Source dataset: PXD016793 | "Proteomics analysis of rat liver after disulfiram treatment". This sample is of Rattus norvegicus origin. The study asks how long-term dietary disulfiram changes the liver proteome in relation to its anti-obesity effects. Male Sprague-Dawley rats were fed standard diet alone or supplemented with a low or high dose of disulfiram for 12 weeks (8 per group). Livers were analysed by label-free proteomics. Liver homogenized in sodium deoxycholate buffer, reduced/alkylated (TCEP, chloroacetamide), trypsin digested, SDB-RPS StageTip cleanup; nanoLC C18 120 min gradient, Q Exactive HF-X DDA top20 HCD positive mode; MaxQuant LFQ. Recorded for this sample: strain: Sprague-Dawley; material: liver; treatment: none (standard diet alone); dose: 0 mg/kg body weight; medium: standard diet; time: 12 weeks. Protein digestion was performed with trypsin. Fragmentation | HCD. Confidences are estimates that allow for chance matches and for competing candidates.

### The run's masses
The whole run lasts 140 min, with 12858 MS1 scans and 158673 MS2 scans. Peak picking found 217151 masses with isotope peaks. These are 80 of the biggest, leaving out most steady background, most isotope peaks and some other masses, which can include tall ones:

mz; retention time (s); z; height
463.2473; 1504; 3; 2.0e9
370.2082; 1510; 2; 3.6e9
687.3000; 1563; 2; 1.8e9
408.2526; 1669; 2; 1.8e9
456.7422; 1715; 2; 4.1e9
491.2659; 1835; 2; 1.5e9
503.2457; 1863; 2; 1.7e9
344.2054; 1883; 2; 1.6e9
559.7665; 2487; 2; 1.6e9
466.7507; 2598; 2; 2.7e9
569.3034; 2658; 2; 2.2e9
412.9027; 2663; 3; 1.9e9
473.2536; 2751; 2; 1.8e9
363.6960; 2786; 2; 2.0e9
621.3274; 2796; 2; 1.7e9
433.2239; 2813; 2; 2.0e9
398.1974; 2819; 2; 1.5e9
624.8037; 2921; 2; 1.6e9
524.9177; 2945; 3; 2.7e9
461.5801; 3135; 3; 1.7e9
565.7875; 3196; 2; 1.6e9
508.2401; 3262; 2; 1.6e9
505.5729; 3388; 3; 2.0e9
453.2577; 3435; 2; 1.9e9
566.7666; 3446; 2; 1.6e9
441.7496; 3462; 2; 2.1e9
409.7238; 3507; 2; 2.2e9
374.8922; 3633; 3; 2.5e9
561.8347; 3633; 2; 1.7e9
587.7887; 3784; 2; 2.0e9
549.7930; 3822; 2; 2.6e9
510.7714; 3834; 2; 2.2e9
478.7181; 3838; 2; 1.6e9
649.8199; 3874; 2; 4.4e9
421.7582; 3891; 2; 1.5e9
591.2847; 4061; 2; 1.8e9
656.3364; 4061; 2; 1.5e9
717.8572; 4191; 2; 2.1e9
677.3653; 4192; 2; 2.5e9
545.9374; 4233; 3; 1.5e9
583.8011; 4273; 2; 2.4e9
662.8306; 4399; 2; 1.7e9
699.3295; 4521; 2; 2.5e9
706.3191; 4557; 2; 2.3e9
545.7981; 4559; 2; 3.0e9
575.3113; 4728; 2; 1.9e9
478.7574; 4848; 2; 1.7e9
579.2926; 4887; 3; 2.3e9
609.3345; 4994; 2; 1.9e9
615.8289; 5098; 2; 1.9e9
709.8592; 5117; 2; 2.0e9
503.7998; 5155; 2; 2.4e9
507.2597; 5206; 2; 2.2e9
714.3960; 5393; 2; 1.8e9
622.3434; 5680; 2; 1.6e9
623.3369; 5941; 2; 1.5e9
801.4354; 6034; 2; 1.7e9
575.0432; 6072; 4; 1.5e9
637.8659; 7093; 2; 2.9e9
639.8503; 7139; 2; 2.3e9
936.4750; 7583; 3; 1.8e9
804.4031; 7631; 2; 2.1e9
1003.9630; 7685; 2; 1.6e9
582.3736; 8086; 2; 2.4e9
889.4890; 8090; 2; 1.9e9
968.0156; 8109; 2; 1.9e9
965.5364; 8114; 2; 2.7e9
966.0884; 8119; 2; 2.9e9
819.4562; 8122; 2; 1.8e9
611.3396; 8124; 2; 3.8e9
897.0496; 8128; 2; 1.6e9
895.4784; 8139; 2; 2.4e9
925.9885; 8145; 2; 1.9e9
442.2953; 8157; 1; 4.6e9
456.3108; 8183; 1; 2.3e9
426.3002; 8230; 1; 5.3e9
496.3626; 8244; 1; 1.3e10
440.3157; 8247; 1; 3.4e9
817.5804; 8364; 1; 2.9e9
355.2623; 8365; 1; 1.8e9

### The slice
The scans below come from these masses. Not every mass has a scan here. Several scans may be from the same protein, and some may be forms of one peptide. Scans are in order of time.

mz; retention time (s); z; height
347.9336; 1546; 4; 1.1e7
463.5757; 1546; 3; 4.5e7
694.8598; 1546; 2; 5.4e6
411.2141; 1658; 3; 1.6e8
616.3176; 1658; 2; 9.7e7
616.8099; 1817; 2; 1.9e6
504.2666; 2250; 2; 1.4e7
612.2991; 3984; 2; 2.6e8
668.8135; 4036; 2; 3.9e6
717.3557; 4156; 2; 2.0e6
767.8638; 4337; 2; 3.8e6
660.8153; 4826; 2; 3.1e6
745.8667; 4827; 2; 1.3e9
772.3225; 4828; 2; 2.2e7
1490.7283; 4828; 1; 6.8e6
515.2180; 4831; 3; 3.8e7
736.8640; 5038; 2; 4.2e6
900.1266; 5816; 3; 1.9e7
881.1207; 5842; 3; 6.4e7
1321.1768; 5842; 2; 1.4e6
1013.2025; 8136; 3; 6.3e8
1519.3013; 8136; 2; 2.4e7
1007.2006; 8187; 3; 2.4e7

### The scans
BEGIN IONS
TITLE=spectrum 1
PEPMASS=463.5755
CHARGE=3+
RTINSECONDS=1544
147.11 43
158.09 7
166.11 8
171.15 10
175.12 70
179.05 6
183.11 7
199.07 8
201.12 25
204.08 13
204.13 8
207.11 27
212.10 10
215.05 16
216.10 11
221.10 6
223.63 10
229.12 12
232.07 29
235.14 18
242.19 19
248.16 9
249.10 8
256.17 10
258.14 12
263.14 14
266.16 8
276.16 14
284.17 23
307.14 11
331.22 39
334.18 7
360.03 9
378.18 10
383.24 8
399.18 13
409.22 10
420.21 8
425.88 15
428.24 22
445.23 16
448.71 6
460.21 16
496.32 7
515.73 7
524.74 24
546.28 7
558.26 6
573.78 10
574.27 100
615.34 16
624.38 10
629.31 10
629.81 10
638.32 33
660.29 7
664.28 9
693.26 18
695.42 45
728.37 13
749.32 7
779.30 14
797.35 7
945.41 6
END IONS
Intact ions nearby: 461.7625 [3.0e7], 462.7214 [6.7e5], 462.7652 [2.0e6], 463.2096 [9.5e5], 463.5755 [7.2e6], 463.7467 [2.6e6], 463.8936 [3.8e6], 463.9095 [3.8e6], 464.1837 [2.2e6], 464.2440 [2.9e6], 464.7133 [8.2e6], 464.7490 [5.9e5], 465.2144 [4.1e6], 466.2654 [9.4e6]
Top hit: IKVENTEEN(deam)RR
P(correct): 0.99
Interpreted peaks: 158.09 = y1-NH3, 166.11 = y2(2+), 175.12 = y1, 223.63 = y3(2+), 242.19 = b2, 331.22 = y2, 425.88 = y10(3+), 428.24 = y3-H2O, 460.21 = y7(2+), 515.73 = y8-H2O(2+), 524.74 = y8(2+), 558.26 = y4-NH3, 574.27 = y9(2+), 629.31 = y10-H2O(2+), 629.81 = y10-NH3(2+), 638.32 = y10(2+)

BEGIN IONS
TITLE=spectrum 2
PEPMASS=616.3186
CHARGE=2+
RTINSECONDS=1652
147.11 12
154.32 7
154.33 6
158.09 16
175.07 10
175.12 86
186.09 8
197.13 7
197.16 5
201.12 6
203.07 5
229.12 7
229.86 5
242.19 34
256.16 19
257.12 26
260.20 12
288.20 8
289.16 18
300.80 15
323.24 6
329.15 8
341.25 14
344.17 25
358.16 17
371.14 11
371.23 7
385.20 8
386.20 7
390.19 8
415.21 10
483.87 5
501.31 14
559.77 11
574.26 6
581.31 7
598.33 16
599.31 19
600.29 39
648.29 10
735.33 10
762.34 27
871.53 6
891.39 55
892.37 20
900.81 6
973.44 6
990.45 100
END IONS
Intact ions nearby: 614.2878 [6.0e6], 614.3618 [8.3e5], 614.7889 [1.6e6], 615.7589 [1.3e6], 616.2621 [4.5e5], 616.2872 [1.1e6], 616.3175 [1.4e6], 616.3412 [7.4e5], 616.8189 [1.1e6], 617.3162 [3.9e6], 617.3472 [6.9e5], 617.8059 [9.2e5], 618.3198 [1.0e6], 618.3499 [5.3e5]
Relative to scan 1, this peptide measures about 157.08 Da lighter. The peaks in common include scan 1's b2 and y1. Shifted by that mass, divided by the ion's charge: scan 1's y10(2+) to 559.77 (y9(2+) here).
Top hit: IKVENTEENR
P(correct): 0.99
Interpreted peaks: 158.09 = y1-NH3, 175.12 = y1, 201.12 = int VE-CO, 229.12 = int VE, 242.19 = b2, 289.16 = y2, 323.24 = b3-H2O, 341.25 = b3, 559.77 = y9(2+), 648.29 = y5, 762.34 = y6, 891.39 = y7, 990.45 = y8

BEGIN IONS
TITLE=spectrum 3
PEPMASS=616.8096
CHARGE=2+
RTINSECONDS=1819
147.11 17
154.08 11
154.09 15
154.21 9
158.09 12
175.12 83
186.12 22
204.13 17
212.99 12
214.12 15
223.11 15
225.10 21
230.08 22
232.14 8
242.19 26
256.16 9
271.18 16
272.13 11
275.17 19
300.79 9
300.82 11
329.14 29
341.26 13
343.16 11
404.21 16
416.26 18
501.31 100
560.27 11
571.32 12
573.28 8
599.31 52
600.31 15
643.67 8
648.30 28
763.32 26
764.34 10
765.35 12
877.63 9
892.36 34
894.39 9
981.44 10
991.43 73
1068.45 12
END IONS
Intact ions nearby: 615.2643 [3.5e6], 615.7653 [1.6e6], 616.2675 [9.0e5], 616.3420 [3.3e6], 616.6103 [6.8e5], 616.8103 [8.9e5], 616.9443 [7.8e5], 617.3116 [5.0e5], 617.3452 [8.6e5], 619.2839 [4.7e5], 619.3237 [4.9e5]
Compared with scan 2, this peptide measures about 0.98 Da heavier. The peaks in common include scan 2's b2, b3, y1 and y5. Moved by the same mass, divided by the ion's charge: scan 2's y6 to 763.32, y7 to 892.36, y8 to 991.43, y9(2+) to 560.27.
Top hit: IKVEN(deam)TEENR
P(correct): 0.80
Also possible: IKVENTEEN(deam)R (0.20)
The fragments leave the site open.
Interpreted peaks (first sequence): 158.09 = y1-NH3, 175.12 = y1, 242.19 = b2, 341.26 = b3, 560.27 = y9(2+), 648.30 = y5, 763.32 = y6, 892.36 = y7, 991.43 = y8

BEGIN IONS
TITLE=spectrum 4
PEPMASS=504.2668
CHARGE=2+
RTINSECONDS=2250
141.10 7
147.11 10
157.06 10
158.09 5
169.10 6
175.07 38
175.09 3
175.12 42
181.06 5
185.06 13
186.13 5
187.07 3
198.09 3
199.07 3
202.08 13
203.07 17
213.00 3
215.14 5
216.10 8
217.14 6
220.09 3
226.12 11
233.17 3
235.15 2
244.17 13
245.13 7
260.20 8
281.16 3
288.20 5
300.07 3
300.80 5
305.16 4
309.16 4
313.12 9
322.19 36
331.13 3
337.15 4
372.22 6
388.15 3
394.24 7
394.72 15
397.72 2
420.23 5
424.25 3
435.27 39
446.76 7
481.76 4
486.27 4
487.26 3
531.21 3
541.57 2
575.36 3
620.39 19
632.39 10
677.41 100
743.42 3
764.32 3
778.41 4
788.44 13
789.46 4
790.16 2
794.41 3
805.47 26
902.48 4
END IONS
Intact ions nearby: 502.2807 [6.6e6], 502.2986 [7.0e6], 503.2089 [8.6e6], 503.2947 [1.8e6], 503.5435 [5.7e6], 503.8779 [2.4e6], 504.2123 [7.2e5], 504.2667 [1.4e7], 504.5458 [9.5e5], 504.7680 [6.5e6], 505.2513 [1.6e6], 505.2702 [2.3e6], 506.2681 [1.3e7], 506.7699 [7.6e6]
Top hit: DSQGK(cam)LFR
P(correct): 0.90
Interpreted peaks: 158.09 = y1-NH3, 175.07 = a2, 175.12 = y1, 185.06 = b2-H2O, 198.09 = int SQ-H2O, 203.07 = b2, 216.10 = int SQ, 305.16 = y2-NH3, 313.12 = b3-H2O, 322.19 = y2, 388.15 = b4, 394.72 = y6-NH3(2+), 435.27 = y3, 620.39 = y4, 677.41 = y5, 788.44 = y6-NH3, 805.47 = y6

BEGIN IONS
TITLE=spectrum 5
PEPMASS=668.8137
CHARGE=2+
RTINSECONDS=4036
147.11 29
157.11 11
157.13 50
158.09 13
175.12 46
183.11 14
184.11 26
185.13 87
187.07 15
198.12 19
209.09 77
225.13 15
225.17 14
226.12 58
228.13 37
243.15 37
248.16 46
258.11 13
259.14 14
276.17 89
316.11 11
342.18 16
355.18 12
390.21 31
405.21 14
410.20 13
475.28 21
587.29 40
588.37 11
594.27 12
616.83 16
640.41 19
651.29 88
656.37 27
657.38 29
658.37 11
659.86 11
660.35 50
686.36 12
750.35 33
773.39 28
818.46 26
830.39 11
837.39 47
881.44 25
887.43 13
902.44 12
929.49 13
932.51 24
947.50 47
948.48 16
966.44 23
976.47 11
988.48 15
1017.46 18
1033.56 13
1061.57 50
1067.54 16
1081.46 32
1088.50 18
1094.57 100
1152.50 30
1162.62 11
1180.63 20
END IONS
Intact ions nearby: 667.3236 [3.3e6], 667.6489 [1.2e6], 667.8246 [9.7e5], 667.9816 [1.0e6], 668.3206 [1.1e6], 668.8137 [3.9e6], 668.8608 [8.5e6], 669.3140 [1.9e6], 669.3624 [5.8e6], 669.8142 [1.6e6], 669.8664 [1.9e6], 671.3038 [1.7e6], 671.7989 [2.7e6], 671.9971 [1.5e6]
Top hit: LAADESVGTM(ox)GNR
P(correct): 0.99
Interpreted peaks: 157.11 = y1-H2O, 157.13 = a2, 158.09 = y1-NH3, 175.12 = y1, 185.13 = b2, 258.11 = int AAD, 316.11 = int ADE, 587.29 = y6-CH4SO, 594.27 = y5, 651.29 = y6, 686.36 = y7-CH4SO, 750.35 = y7, 773.39 = y8-CH4SO, 837.39 = y8, 902.44 = y9-CH4SO, 966.44 = y9, 1017.46 = y10-CH4SO, 1081.46 = y10, 1088.50 = y11-CH4SO, 1152.50 = y11

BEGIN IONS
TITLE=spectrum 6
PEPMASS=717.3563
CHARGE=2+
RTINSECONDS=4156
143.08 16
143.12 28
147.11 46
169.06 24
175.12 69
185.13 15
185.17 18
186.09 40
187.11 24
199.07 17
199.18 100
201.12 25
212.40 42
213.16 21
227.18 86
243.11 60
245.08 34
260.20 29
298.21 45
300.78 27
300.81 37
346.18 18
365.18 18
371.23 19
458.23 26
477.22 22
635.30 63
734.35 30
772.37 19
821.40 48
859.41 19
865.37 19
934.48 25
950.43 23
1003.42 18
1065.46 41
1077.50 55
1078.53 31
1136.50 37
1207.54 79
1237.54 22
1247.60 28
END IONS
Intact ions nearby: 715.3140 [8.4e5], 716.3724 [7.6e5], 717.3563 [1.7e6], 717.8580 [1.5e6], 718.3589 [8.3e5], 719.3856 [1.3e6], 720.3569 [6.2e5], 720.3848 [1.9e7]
Top hit: ILAADESVGTMGNR
P(correct): 0.99
Interpreted peaks: 143.08 = int AA, 175.12 = y1, 185.13 = int LA, 187.11 = int SV, 199.18 = a2, 227.18 = b2, 245.08 = int DE, 298.21 = b3, 346.18 = y3, 477.22 = y4, 635.30 = y6, 734.35 = y7, 821.40 = y8, 950.43 = y9, 1065.46 = y10, 1136.50 = y11, 1207.54 = y12

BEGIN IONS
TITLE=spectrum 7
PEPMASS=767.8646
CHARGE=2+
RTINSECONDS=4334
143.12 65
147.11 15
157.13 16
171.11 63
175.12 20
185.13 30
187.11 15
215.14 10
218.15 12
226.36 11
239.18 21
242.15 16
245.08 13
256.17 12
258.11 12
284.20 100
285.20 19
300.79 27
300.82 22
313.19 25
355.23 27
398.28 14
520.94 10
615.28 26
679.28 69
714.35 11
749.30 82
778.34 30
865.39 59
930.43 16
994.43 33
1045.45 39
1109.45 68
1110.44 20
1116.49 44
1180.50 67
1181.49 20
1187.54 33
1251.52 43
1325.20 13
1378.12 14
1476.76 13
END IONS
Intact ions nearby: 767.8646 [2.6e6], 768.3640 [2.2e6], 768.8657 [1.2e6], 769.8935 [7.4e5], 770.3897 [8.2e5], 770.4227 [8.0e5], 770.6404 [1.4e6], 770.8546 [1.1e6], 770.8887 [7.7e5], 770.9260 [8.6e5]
Top hit: GILAADESVGT(fo)M(ox)GNR
P(correct): 0.85
Interpreted peaks: 143.12 = a2, 157.13 = int LA-CO, 171.11 = b2, 175.12 = y1, 185.13 = int LA, 187.11 = int SV, 245.08 = int DE, 256.17 = int LAA, 258.11 = int AAD, 284.20 = b3, 355.23 = b4, 615.28 = y6-CH4SO, 679.28 = y6, 714.35 = y7-CH4SO, 778.34 = y7, 865.39 = y8, 994.43 = y9, 1045.45 = y10-CH4SO, 1109.45 = y10, 1116.49 = y11-CH4SO, 1180.50 = y11, 1251.52 = y12

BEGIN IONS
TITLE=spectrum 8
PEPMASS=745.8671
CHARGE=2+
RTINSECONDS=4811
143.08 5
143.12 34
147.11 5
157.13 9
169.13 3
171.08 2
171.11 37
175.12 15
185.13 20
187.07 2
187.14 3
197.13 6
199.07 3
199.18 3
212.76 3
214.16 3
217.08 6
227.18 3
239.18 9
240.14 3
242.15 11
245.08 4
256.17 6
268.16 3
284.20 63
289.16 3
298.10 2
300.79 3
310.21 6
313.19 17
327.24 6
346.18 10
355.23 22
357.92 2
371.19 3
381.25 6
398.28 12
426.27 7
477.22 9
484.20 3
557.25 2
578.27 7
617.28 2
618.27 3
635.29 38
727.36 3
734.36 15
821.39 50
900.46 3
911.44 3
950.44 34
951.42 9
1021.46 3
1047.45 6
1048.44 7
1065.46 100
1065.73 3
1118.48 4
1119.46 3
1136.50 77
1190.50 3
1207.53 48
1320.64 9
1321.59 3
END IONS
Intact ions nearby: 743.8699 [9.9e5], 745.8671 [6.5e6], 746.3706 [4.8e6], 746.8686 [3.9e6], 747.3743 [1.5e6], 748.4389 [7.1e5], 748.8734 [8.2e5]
Compared with scan 6, the neutral mass is about 57.02 Da heavier. Recurring here: that scan's y4, y6, y7, y8, y9, y10, y11 and y12. Moved by the same mass: that scan's b2 to 284.20 (b3 here), b3 to 355.23 (b4 here).
Top hit: GILAADESVGTMGNR
P(correct): 0.99
Interpreted peaks: 143.08 = int AA, 143.12 = a2, 157.13 = int LA-CO, 171.11 = b2, 175.12 = y1, 185.13 = int LA, 187.07 = int AD, 199.07 = int ES-H2O, 199.18 = int IL-CO, 217.08 = int ES, 227.18 = int IL, 245.08 = int DE, 256.17 = int LAA, 284.20 = b3, 289.16 = y2, 327.24 = a4, 346.18 = y3, 355.23 = b4, 371.19 = int LAAD, 398.28 = a5, 426.27 = b5, 477.22 = y4, 578.27 = y5, 617.28 = y6-H2O, 618.27 = y6-NH3, 635.29 = y6, 734.36 = y7, 821.39 = y8, 950.44 = y9, 1047.45 = y10-H2O, 1048.44 = y10-NH3, 1065.46 = y10, 1118.48 = y11-H2O, 1136.50 = y11, 1190.50 = y12-NH3, 1207.53 = y12

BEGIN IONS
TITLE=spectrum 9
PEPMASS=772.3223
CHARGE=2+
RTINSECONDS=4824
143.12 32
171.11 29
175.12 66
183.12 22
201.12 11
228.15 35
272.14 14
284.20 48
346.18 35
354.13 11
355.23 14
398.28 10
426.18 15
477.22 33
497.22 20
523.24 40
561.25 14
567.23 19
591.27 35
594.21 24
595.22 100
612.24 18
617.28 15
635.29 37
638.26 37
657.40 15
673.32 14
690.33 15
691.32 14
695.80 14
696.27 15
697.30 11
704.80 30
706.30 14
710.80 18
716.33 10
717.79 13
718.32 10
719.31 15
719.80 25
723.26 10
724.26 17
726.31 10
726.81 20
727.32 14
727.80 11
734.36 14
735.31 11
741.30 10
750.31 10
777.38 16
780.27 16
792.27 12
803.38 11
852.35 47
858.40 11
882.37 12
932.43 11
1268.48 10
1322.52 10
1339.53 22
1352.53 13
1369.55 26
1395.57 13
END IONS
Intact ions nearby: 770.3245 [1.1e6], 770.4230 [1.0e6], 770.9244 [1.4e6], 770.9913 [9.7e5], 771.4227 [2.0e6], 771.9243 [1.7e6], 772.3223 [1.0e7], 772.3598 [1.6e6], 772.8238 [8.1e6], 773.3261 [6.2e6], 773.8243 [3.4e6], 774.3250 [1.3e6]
Compared with scan 8, the neutral mass is about 52.91 Da heavier. Recurring here: scan 8's b2, b3, b4, y1, y3, y4, y6 and y7.
Top hit: GILAADESVGTMGNR plus an iron(III) ion in place of three protons (+52.911 Da), site not determined
P(correct): 0.90
Interpreted peaks: 143.12 = a2, 171.11 = b2, 175.12 = y1, 272.14 = y2-NH3, 284.20 = b3, 346.18 = y3, 355.23 = b4, 477.22 = y4, 561.25 = y5-NH3, 594.21 = b6, 595.22 = y11(2+), 617.28 = y6-H2O, 635.29 = y6, 723.26 = b7, 734.36 = y7, 792.27 = b8-H2O, 803.38 = y8-H2O, 932.43 = y9-H2O

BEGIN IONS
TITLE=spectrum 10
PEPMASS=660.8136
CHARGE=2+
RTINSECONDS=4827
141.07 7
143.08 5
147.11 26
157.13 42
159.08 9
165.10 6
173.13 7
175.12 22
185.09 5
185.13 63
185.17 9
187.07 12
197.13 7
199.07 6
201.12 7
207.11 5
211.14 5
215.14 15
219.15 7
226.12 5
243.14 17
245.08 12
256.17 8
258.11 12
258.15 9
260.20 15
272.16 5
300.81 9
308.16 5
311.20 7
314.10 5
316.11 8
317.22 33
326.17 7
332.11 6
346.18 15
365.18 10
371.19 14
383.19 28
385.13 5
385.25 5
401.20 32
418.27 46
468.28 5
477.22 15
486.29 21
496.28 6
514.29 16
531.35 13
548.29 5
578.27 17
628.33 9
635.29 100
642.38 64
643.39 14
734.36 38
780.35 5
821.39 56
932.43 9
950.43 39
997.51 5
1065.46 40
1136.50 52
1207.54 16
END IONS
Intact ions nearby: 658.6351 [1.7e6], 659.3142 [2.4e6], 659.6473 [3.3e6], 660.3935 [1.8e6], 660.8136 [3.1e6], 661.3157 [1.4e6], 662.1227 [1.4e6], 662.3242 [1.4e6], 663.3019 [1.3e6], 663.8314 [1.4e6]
Compared with scan 5, the neutral mass is about 16.00 Da lighter. The peaks in common include scan 5's b2 and y1. Shifted by that mass: that scan's y5 to 578.27, y6 to 635.29, y7 to 734.36, y8 to 821.39, y9 to 950.43.
Top hit: LAADESVGTMGNR
P(correct): 0.99
Interpreted peaks: 141.07 = int GT-H2O, 143.08 = int AA, 157.13 = a2, 159.08 = int GT, 175.12 = y1, 185.13 = b2, 187.07 = int AD, 245.08 = int DE, 256.17 = b3, 258.11 = int AAD, 258.15 = int VGT, 314.10 = int DES-H2O, 316.11 = int ADE, 332.11 = int DES, 346.18 = y3, 371.19 = b4, 477.22 = y4, 578.27 = y5, 635.29 = y6, 734.36 = y7, 821.39 = y8, 932.43 = y9-H2O, 950.43 = y9, 1065.46 = y10, 1136.50 = y11, 1207.54 = y12

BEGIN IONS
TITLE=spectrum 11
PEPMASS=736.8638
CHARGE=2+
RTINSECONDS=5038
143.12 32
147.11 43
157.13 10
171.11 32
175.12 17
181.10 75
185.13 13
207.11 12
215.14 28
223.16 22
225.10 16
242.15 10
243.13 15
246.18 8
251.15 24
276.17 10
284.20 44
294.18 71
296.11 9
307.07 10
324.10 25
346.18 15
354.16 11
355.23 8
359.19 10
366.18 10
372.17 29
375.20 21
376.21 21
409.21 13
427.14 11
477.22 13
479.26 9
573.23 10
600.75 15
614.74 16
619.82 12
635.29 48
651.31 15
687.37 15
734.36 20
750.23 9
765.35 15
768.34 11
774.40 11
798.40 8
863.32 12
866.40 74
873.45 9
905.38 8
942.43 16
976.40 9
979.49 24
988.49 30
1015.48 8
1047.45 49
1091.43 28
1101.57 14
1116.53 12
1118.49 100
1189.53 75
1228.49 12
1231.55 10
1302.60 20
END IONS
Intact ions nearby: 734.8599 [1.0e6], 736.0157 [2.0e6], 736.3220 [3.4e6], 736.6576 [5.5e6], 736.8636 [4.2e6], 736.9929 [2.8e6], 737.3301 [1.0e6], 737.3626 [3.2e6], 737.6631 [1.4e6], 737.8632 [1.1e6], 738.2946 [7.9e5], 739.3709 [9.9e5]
Compared with scan 8, the neutral mass is about 18.01 Da lighter. Shared peaks include scan 8's b2, b3, b4, y1, y3, y4, y6 and y7. Shifted by that mass: scan 8's y10 to 1047.45, y11 to 1118.49, y12 to 1189.53.
Top hit: GILAAD(-h2o)ESVGTMGNR
P(correct): 0.60
Also possible: GILAADES(-h2o)VGTMGNR (0.15); GILAADE(-h2o)SVGTMGNR (0.15)
The fragments leave the site open.
Interpreted peaks (first sequence): 143.12 = a2, 171.11 = b2, 175.12 = y1, 284.20 = b3, 346.18 = y3, 355.23 = b4, 477.22 = y4, 635.29 = y6, 734.36 = y7, 1047.45 = y10, 1118.49 = y11, 1189.53 = y12, 1302.60 = y13

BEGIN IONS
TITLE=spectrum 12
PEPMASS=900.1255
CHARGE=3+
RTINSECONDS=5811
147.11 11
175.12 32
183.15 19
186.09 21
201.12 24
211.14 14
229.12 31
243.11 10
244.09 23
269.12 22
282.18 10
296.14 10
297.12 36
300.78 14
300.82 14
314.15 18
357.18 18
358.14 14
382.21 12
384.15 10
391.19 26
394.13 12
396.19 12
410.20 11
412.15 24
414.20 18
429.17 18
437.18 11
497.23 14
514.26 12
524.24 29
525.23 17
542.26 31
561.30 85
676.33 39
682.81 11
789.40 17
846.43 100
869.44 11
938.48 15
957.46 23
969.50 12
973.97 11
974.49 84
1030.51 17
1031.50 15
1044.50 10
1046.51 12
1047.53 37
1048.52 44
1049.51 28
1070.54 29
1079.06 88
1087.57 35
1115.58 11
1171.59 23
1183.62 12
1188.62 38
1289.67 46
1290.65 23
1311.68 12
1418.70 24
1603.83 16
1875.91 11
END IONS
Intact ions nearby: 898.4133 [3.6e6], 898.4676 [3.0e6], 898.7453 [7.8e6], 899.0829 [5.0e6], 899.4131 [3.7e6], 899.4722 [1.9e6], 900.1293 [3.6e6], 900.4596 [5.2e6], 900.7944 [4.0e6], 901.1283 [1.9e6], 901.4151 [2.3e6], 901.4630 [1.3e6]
Top hit: LDQGGAPLAGTNK(cam)ETTIQGLDGLSER
P(correct): 0.85
Interpreted peaks: 175.12 = y1, 183.15 = int PL-CO, 186.09 = int QG, 201.12 = a2, 211.14 = int PL, 229.12 = b2, 243.11 = int QGG, 244.09 = int DQ, 282.18 = int APL, 314.15 = int QGGA, 357.18 = b3, 358.14 = int DQGG, 391.19 = y3, 396.19 = b4-H2O, 414.20 = b4, 524.24 = b6-H2O, 525.23 = b6-NH3, 542.26 = b6, 561.30 = y5, 676.33 = y6, 789.40 = y7, 846.43 = y8, 938.48 = y17(2+), 957.46 = y9-NH3, 974.49 = y9, 1070.54 = y10-NH3, 1079.06 = y20(2+), 1087.57 = y10, 1171.59 = y23(2+), 1188.62 = y11, 1289.67 = y12, 1418.70 = y13, 1603.83 = y14

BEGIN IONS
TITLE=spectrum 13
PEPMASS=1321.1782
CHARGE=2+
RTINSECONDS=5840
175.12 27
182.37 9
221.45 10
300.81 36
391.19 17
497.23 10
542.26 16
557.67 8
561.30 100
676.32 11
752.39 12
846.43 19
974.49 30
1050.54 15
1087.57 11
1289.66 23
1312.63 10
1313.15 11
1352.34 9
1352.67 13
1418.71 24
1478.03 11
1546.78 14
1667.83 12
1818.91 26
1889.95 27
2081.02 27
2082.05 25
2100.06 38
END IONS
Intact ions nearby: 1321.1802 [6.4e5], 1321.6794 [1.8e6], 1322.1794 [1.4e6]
Relative to scan 12, the neutral mass is about 57.01 Da lighter. Shared peaks include that scan's y3, y5, y6, y8, y9, y10, y12 and y13. Moved by the same mass, divided by the ion's charge: that scan's y20(2+) to 1050.54.
Top hit: LDQGGAPLAGTNKETTIQGLDGLSER
P(correct): 0.99
Interpreted peaks: 175.12 = y1, 391.19 = y3, 542.26 = b6, 561.30 = y5, 676.32 = y6, 752.39 = b8, 846.43 = y8, 974.49 = y9, 1050.54 = y20(2+), 1087.57 = y10, 1289.66 = y12, 1352.67 = b14, 1418.71 = y13, 1546.78 = y14, 1667.83 = b17, 1818.91 = y17, 1889.95 = y18, 2081.02 = b21, 2082.05 = y20-H2O, 2100.06 = y20

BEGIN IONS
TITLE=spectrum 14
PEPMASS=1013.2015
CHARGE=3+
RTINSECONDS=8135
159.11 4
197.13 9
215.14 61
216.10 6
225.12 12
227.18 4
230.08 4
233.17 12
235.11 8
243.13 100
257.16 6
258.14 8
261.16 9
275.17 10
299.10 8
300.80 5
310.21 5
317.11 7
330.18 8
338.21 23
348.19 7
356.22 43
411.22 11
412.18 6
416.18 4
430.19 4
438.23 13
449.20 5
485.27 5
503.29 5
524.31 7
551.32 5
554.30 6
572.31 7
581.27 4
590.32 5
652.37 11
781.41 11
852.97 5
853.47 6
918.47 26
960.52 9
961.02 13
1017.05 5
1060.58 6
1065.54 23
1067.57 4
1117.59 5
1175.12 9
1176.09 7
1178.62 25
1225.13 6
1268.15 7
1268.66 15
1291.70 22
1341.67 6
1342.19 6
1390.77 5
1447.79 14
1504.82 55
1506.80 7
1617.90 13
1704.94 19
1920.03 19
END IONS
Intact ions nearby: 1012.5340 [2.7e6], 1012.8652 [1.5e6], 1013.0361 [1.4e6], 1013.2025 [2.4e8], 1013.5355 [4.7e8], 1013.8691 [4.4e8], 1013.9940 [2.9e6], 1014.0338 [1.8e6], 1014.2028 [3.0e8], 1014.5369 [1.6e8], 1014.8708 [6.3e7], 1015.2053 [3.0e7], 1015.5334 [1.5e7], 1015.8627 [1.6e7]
Top hit: ELLFSVDNSISQSIGGVILFHETLYQK
P(correct): 0.99
Interpreted peaks: 215.14 = a2, 216.10 = int SQ, 225.12 = b2-H2O, 227.18 = int LL, 230.08 = int DN, 233.17 = int LF-CO, 235.11 = int FS, 243.13 = b2, 257.16 = y2-H2O, 258.14 = y2-NH3, 261.16 = int LF, 275.17 = y2, 299.10 = int DNS-H2O, 317.11 = int DNS, 330.18 = int LFS-H2O, 338.21 = b3-H2O, 348.19 = int LFS, 356.22 = b3, 416.18 = int SVDN, 430.19 = int DNSI, 438.23 = y3, 449.20 = int FSVD, 485.27 = b4-H2O, 503.29 = b4, 551.32 = y4, 572.31 = b5-H2O, 590.32 = b5, 652.37 = y5, 781.41 = y6, 852.97 = y15(2+), 853.47 = y15(2+) iso1, 918.47 = b8, 960.52 = y17(2+), 961.02 = y17(2+) iso1, 1017.05 = y18(2+), 1060.58 = y19(2+), 1065.54 = y8, 1117.59 = y20(2+), 1175.12 = y21(2+), 1178.62 = y9, 1268.15 = y23(2+), 1268.66 = y23(2+) iso1, 1291.70 = y10, 1390.77 = y11, 1447.79 = y12, 1504.82 = y13, 1617.90 = y14, 1704.94 = y15, 1920.03 = y17

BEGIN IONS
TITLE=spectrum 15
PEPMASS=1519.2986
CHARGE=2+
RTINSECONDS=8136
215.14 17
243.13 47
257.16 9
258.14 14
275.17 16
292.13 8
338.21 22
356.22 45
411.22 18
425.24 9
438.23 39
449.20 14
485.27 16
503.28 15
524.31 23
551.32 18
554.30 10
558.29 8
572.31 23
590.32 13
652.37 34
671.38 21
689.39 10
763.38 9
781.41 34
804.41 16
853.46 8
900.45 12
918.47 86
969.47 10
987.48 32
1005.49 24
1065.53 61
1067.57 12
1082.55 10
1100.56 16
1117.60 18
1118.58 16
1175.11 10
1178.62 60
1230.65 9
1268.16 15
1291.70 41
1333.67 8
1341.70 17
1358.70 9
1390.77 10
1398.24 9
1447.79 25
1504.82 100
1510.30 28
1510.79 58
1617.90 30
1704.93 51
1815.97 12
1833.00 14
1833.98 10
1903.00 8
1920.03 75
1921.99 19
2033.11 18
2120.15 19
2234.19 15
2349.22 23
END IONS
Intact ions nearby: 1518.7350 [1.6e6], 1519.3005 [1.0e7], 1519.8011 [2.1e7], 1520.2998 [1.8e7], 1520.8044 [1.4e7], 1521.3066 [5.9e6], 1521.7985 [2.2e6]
The same neutral mass as scan 14, in a different charge state and at about the same time. Recurring here: scan 14's y12, y13, y14, y15, y17, y20(2+), y21(2+) and y23(2+).
Top hit: ELLFSVDNSISQSIGGVILFHETLYQK
P(correct): 0.99
Interpreted peaks: 215.14 = a2, 243.13 = b2, 257.16 = y2-H2O, 258.14 = y2-NH3, 275.17 = y2, 292.13 = int YQ, 338.21 = b3-H2O, 356.22 = b3, 438.23 = y3, 449.20 = int FSVD, 485.27 = b4-H2O, 503.28 = b4, 551.32 = y4, 572.31 = b5-H2O, 590.32 = b5, 652.37 = y5, 671.38 = b6-H2O, 689.39 = b6, 781.41 = y6, 804.41 = b7, 900.45 = b8-H2O, 987.48 = b9-H2O, 1005.49 = b9, 1065.53 = y8, 1100.56 = b10-H2O, 1117.60 = y20(2+), 1118.58 = b10, 1175.11 = y21(2+), 1178.62 = y9, 1268.16 = y23(2+), 1291.70 = y10, 1333.67 = b12, 1341.70 = y24(2+), 1390.77 = y11, 1398.24 = y25(2+), 1447.79 = y12, 1504.82 = y13, 1510.30 = precursor-H2O(2+), 1510.79 = precursor-NH3(2+), 1617.90 = y14, 1704.93 = y15, 1815.97 = y16-NH3, 1833.00 = y16, 1903.00 = y17-NH3, 1920.03 = y17, 2033.11 = y18, 2234.19 = y20, 2349.22 = y21

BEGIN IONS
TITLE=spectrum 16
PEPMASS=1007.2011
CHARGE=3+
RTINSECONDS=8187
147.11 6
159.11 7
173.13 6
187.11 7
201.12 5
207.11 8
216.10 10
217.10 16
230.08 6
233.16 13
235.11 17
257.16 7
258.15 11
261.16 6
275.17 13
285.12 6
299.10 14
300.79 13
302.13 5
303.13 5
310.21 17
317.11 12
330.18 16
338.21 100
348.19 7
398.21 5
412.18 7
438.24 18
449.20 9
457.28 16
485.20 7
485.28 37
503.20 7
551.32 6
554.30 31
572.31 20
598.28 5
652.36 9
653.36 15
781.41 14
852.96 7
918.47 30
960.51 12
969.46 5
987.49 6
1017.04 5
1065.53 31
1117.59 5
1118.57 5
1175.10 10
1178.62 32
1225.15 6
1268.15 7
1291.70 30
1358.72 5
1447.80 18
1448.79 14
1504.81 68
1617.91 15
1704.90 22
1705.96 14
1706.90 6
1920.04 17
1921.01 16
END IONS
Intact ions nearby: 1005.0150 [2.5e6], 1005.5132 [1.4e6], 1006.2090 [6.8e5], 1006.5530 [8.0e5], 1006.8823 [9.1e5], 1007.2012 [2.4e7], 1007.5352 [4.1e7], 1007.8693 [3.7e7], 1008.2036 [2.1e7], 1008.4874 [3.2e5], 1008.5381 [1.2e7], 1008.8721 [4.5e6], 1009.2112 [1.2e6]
Against scan 15, this peptide measures about 18.00 Da lighter. Recurring here: that scan's y12, y13, y14, y15, y17, y20(2+), y21(2+) and y23(2+). Shifted by that mass: scan 15's b3 to 338.21, b4 to 485.28, b5 to 572.31, b9 to 987.49.
Top hit: (pyro)-ELLFSVDNSISQSIGGVILFHETLYQK
P(correct): 0.75
Interpreted peaks: 147.11 = y1, 159.11 = int SV-CO, 173.13 = int SI-CO, 187.11 = int SV, 201.12 = int SI, 207.11 = b2-H2O, 216.10 = int SQ, 217.10 = int FS-H2O, 230.08 = int DN, 233.16 = int LF-CO, 235.11 = int FS, 257.16 = y2-H2O, 258.15 = y2-NH3, 261.16 = int LF, 275.17 = y2, 285.12 = int SQS-H2O, 299.10 = int DNS-H2O, 302.13 = int SVD, 303.13 = int SQS, 310.21 = a3, 317.11 = int DNS, 330.18 = int LFS-H2O, 338.21 = b3, 348.19 = int LFS, 438.24 = y3, 449.20 = int FSVD, 457.28 = a4, 485.28 = b4, 551.32 = y4, 554.30 = b5-H2O, 572.31 = b5, 652.36 = y5, 653.36 = b6-H2O, 781.41 = y6, 852.96 = y15(2+), 918.47 = y7, 960.51 = y17(2+), 969.46 = b9-H2O, 987.49 = b9, 1065.53 = y8, 1117.59 = y20(2+), 1175.10 = y21(2+), 1178.62 = y9, 1268.15 = y23(2+), 1291.70 = y10, 1447.80 = y12, 1504.81 = y13, 1617.91 = y14, 1704.90 = y15, 1920.04 = y17

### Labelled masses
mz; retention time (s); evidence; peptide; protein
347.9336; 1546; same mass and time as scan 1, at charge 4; IKVENTEEN(deam)RR; Aldob
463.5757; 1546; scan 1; IKVENTEEN(deam)RR; Aldob
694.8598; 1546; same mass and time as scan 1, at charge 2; IKVENTEEN(deam)RR; Aldob
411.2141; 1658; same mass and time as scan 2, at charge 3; IKVENTEENR; Aldob
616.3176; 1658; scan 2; IKVENTEENR; Aldob
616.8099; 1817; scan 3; IKVEN(deam)TEENR (site uncertain); Aldob
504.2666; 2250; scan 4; DSQGK(cam)LFR; Aldob
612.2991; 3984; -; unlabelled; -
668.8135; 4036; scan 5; LAADESVGTM(ox)GNR; Aldob
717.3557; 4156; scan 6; ILAADESVGTMGNR; Aldob
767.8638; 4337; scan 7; GILAADESVGT(fo)M(ox)GNR; Aldob
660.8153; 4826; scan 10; LAADESVGTMGNR; Aldob
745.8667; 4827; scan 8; GILAADESVGTMGNR; Aldob
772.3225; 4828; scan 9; GILAADESVGTMGNR with an iron(III) ion in place of three protons (+52.911 Da) (unlocalised); Aldob
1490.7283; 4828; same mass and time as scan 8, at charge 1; GILAADESVGTMGNR; Aldob
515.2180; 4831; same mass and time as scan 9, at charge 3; GILAADESVGTMGNR + an iron(III) ion in place of three protons (+52.911 Da) (site open); Aldob
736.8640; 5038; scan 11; GILAAD(-h2o)ESVGTMGNR (site uncertain); Aldob
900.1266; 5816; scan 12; LDQGGAPLAGTNK(cam)ETTIQGLDGLSER; Aldob
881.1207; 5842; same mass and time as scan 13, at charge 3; LDQGGAPLAGTNKETTIQGLDGLSER; Aldob
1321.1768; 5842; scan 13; LDQGGAPLAGTNKETTIQGLDGLSER; Aldob
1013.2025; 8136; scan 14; ELLFSVDNSISQSIGGVILFHETLYQK; Aldob
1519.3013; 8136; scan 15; ELLFSVDNSISQSIGGVILFHETLYQK; Aldob
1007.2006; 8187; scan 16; (pyro)-ELLFSVDNSISQSIGGVILFHETLYQK (uncertain); Aldob, if the peptide is right

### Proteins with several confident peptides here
- Scans 1, 2, 3, 4, 5, 6, 7, 8, 9, 10, 11, 12, 13, 14 and 15: 8 peptides of Fructose-bisphosphate aldolase B (Aldob, P00884). These scans cover residues 29-43, 47-57, 61-95 and 109-134 of its 364 residues. Scan 16 may belong here too.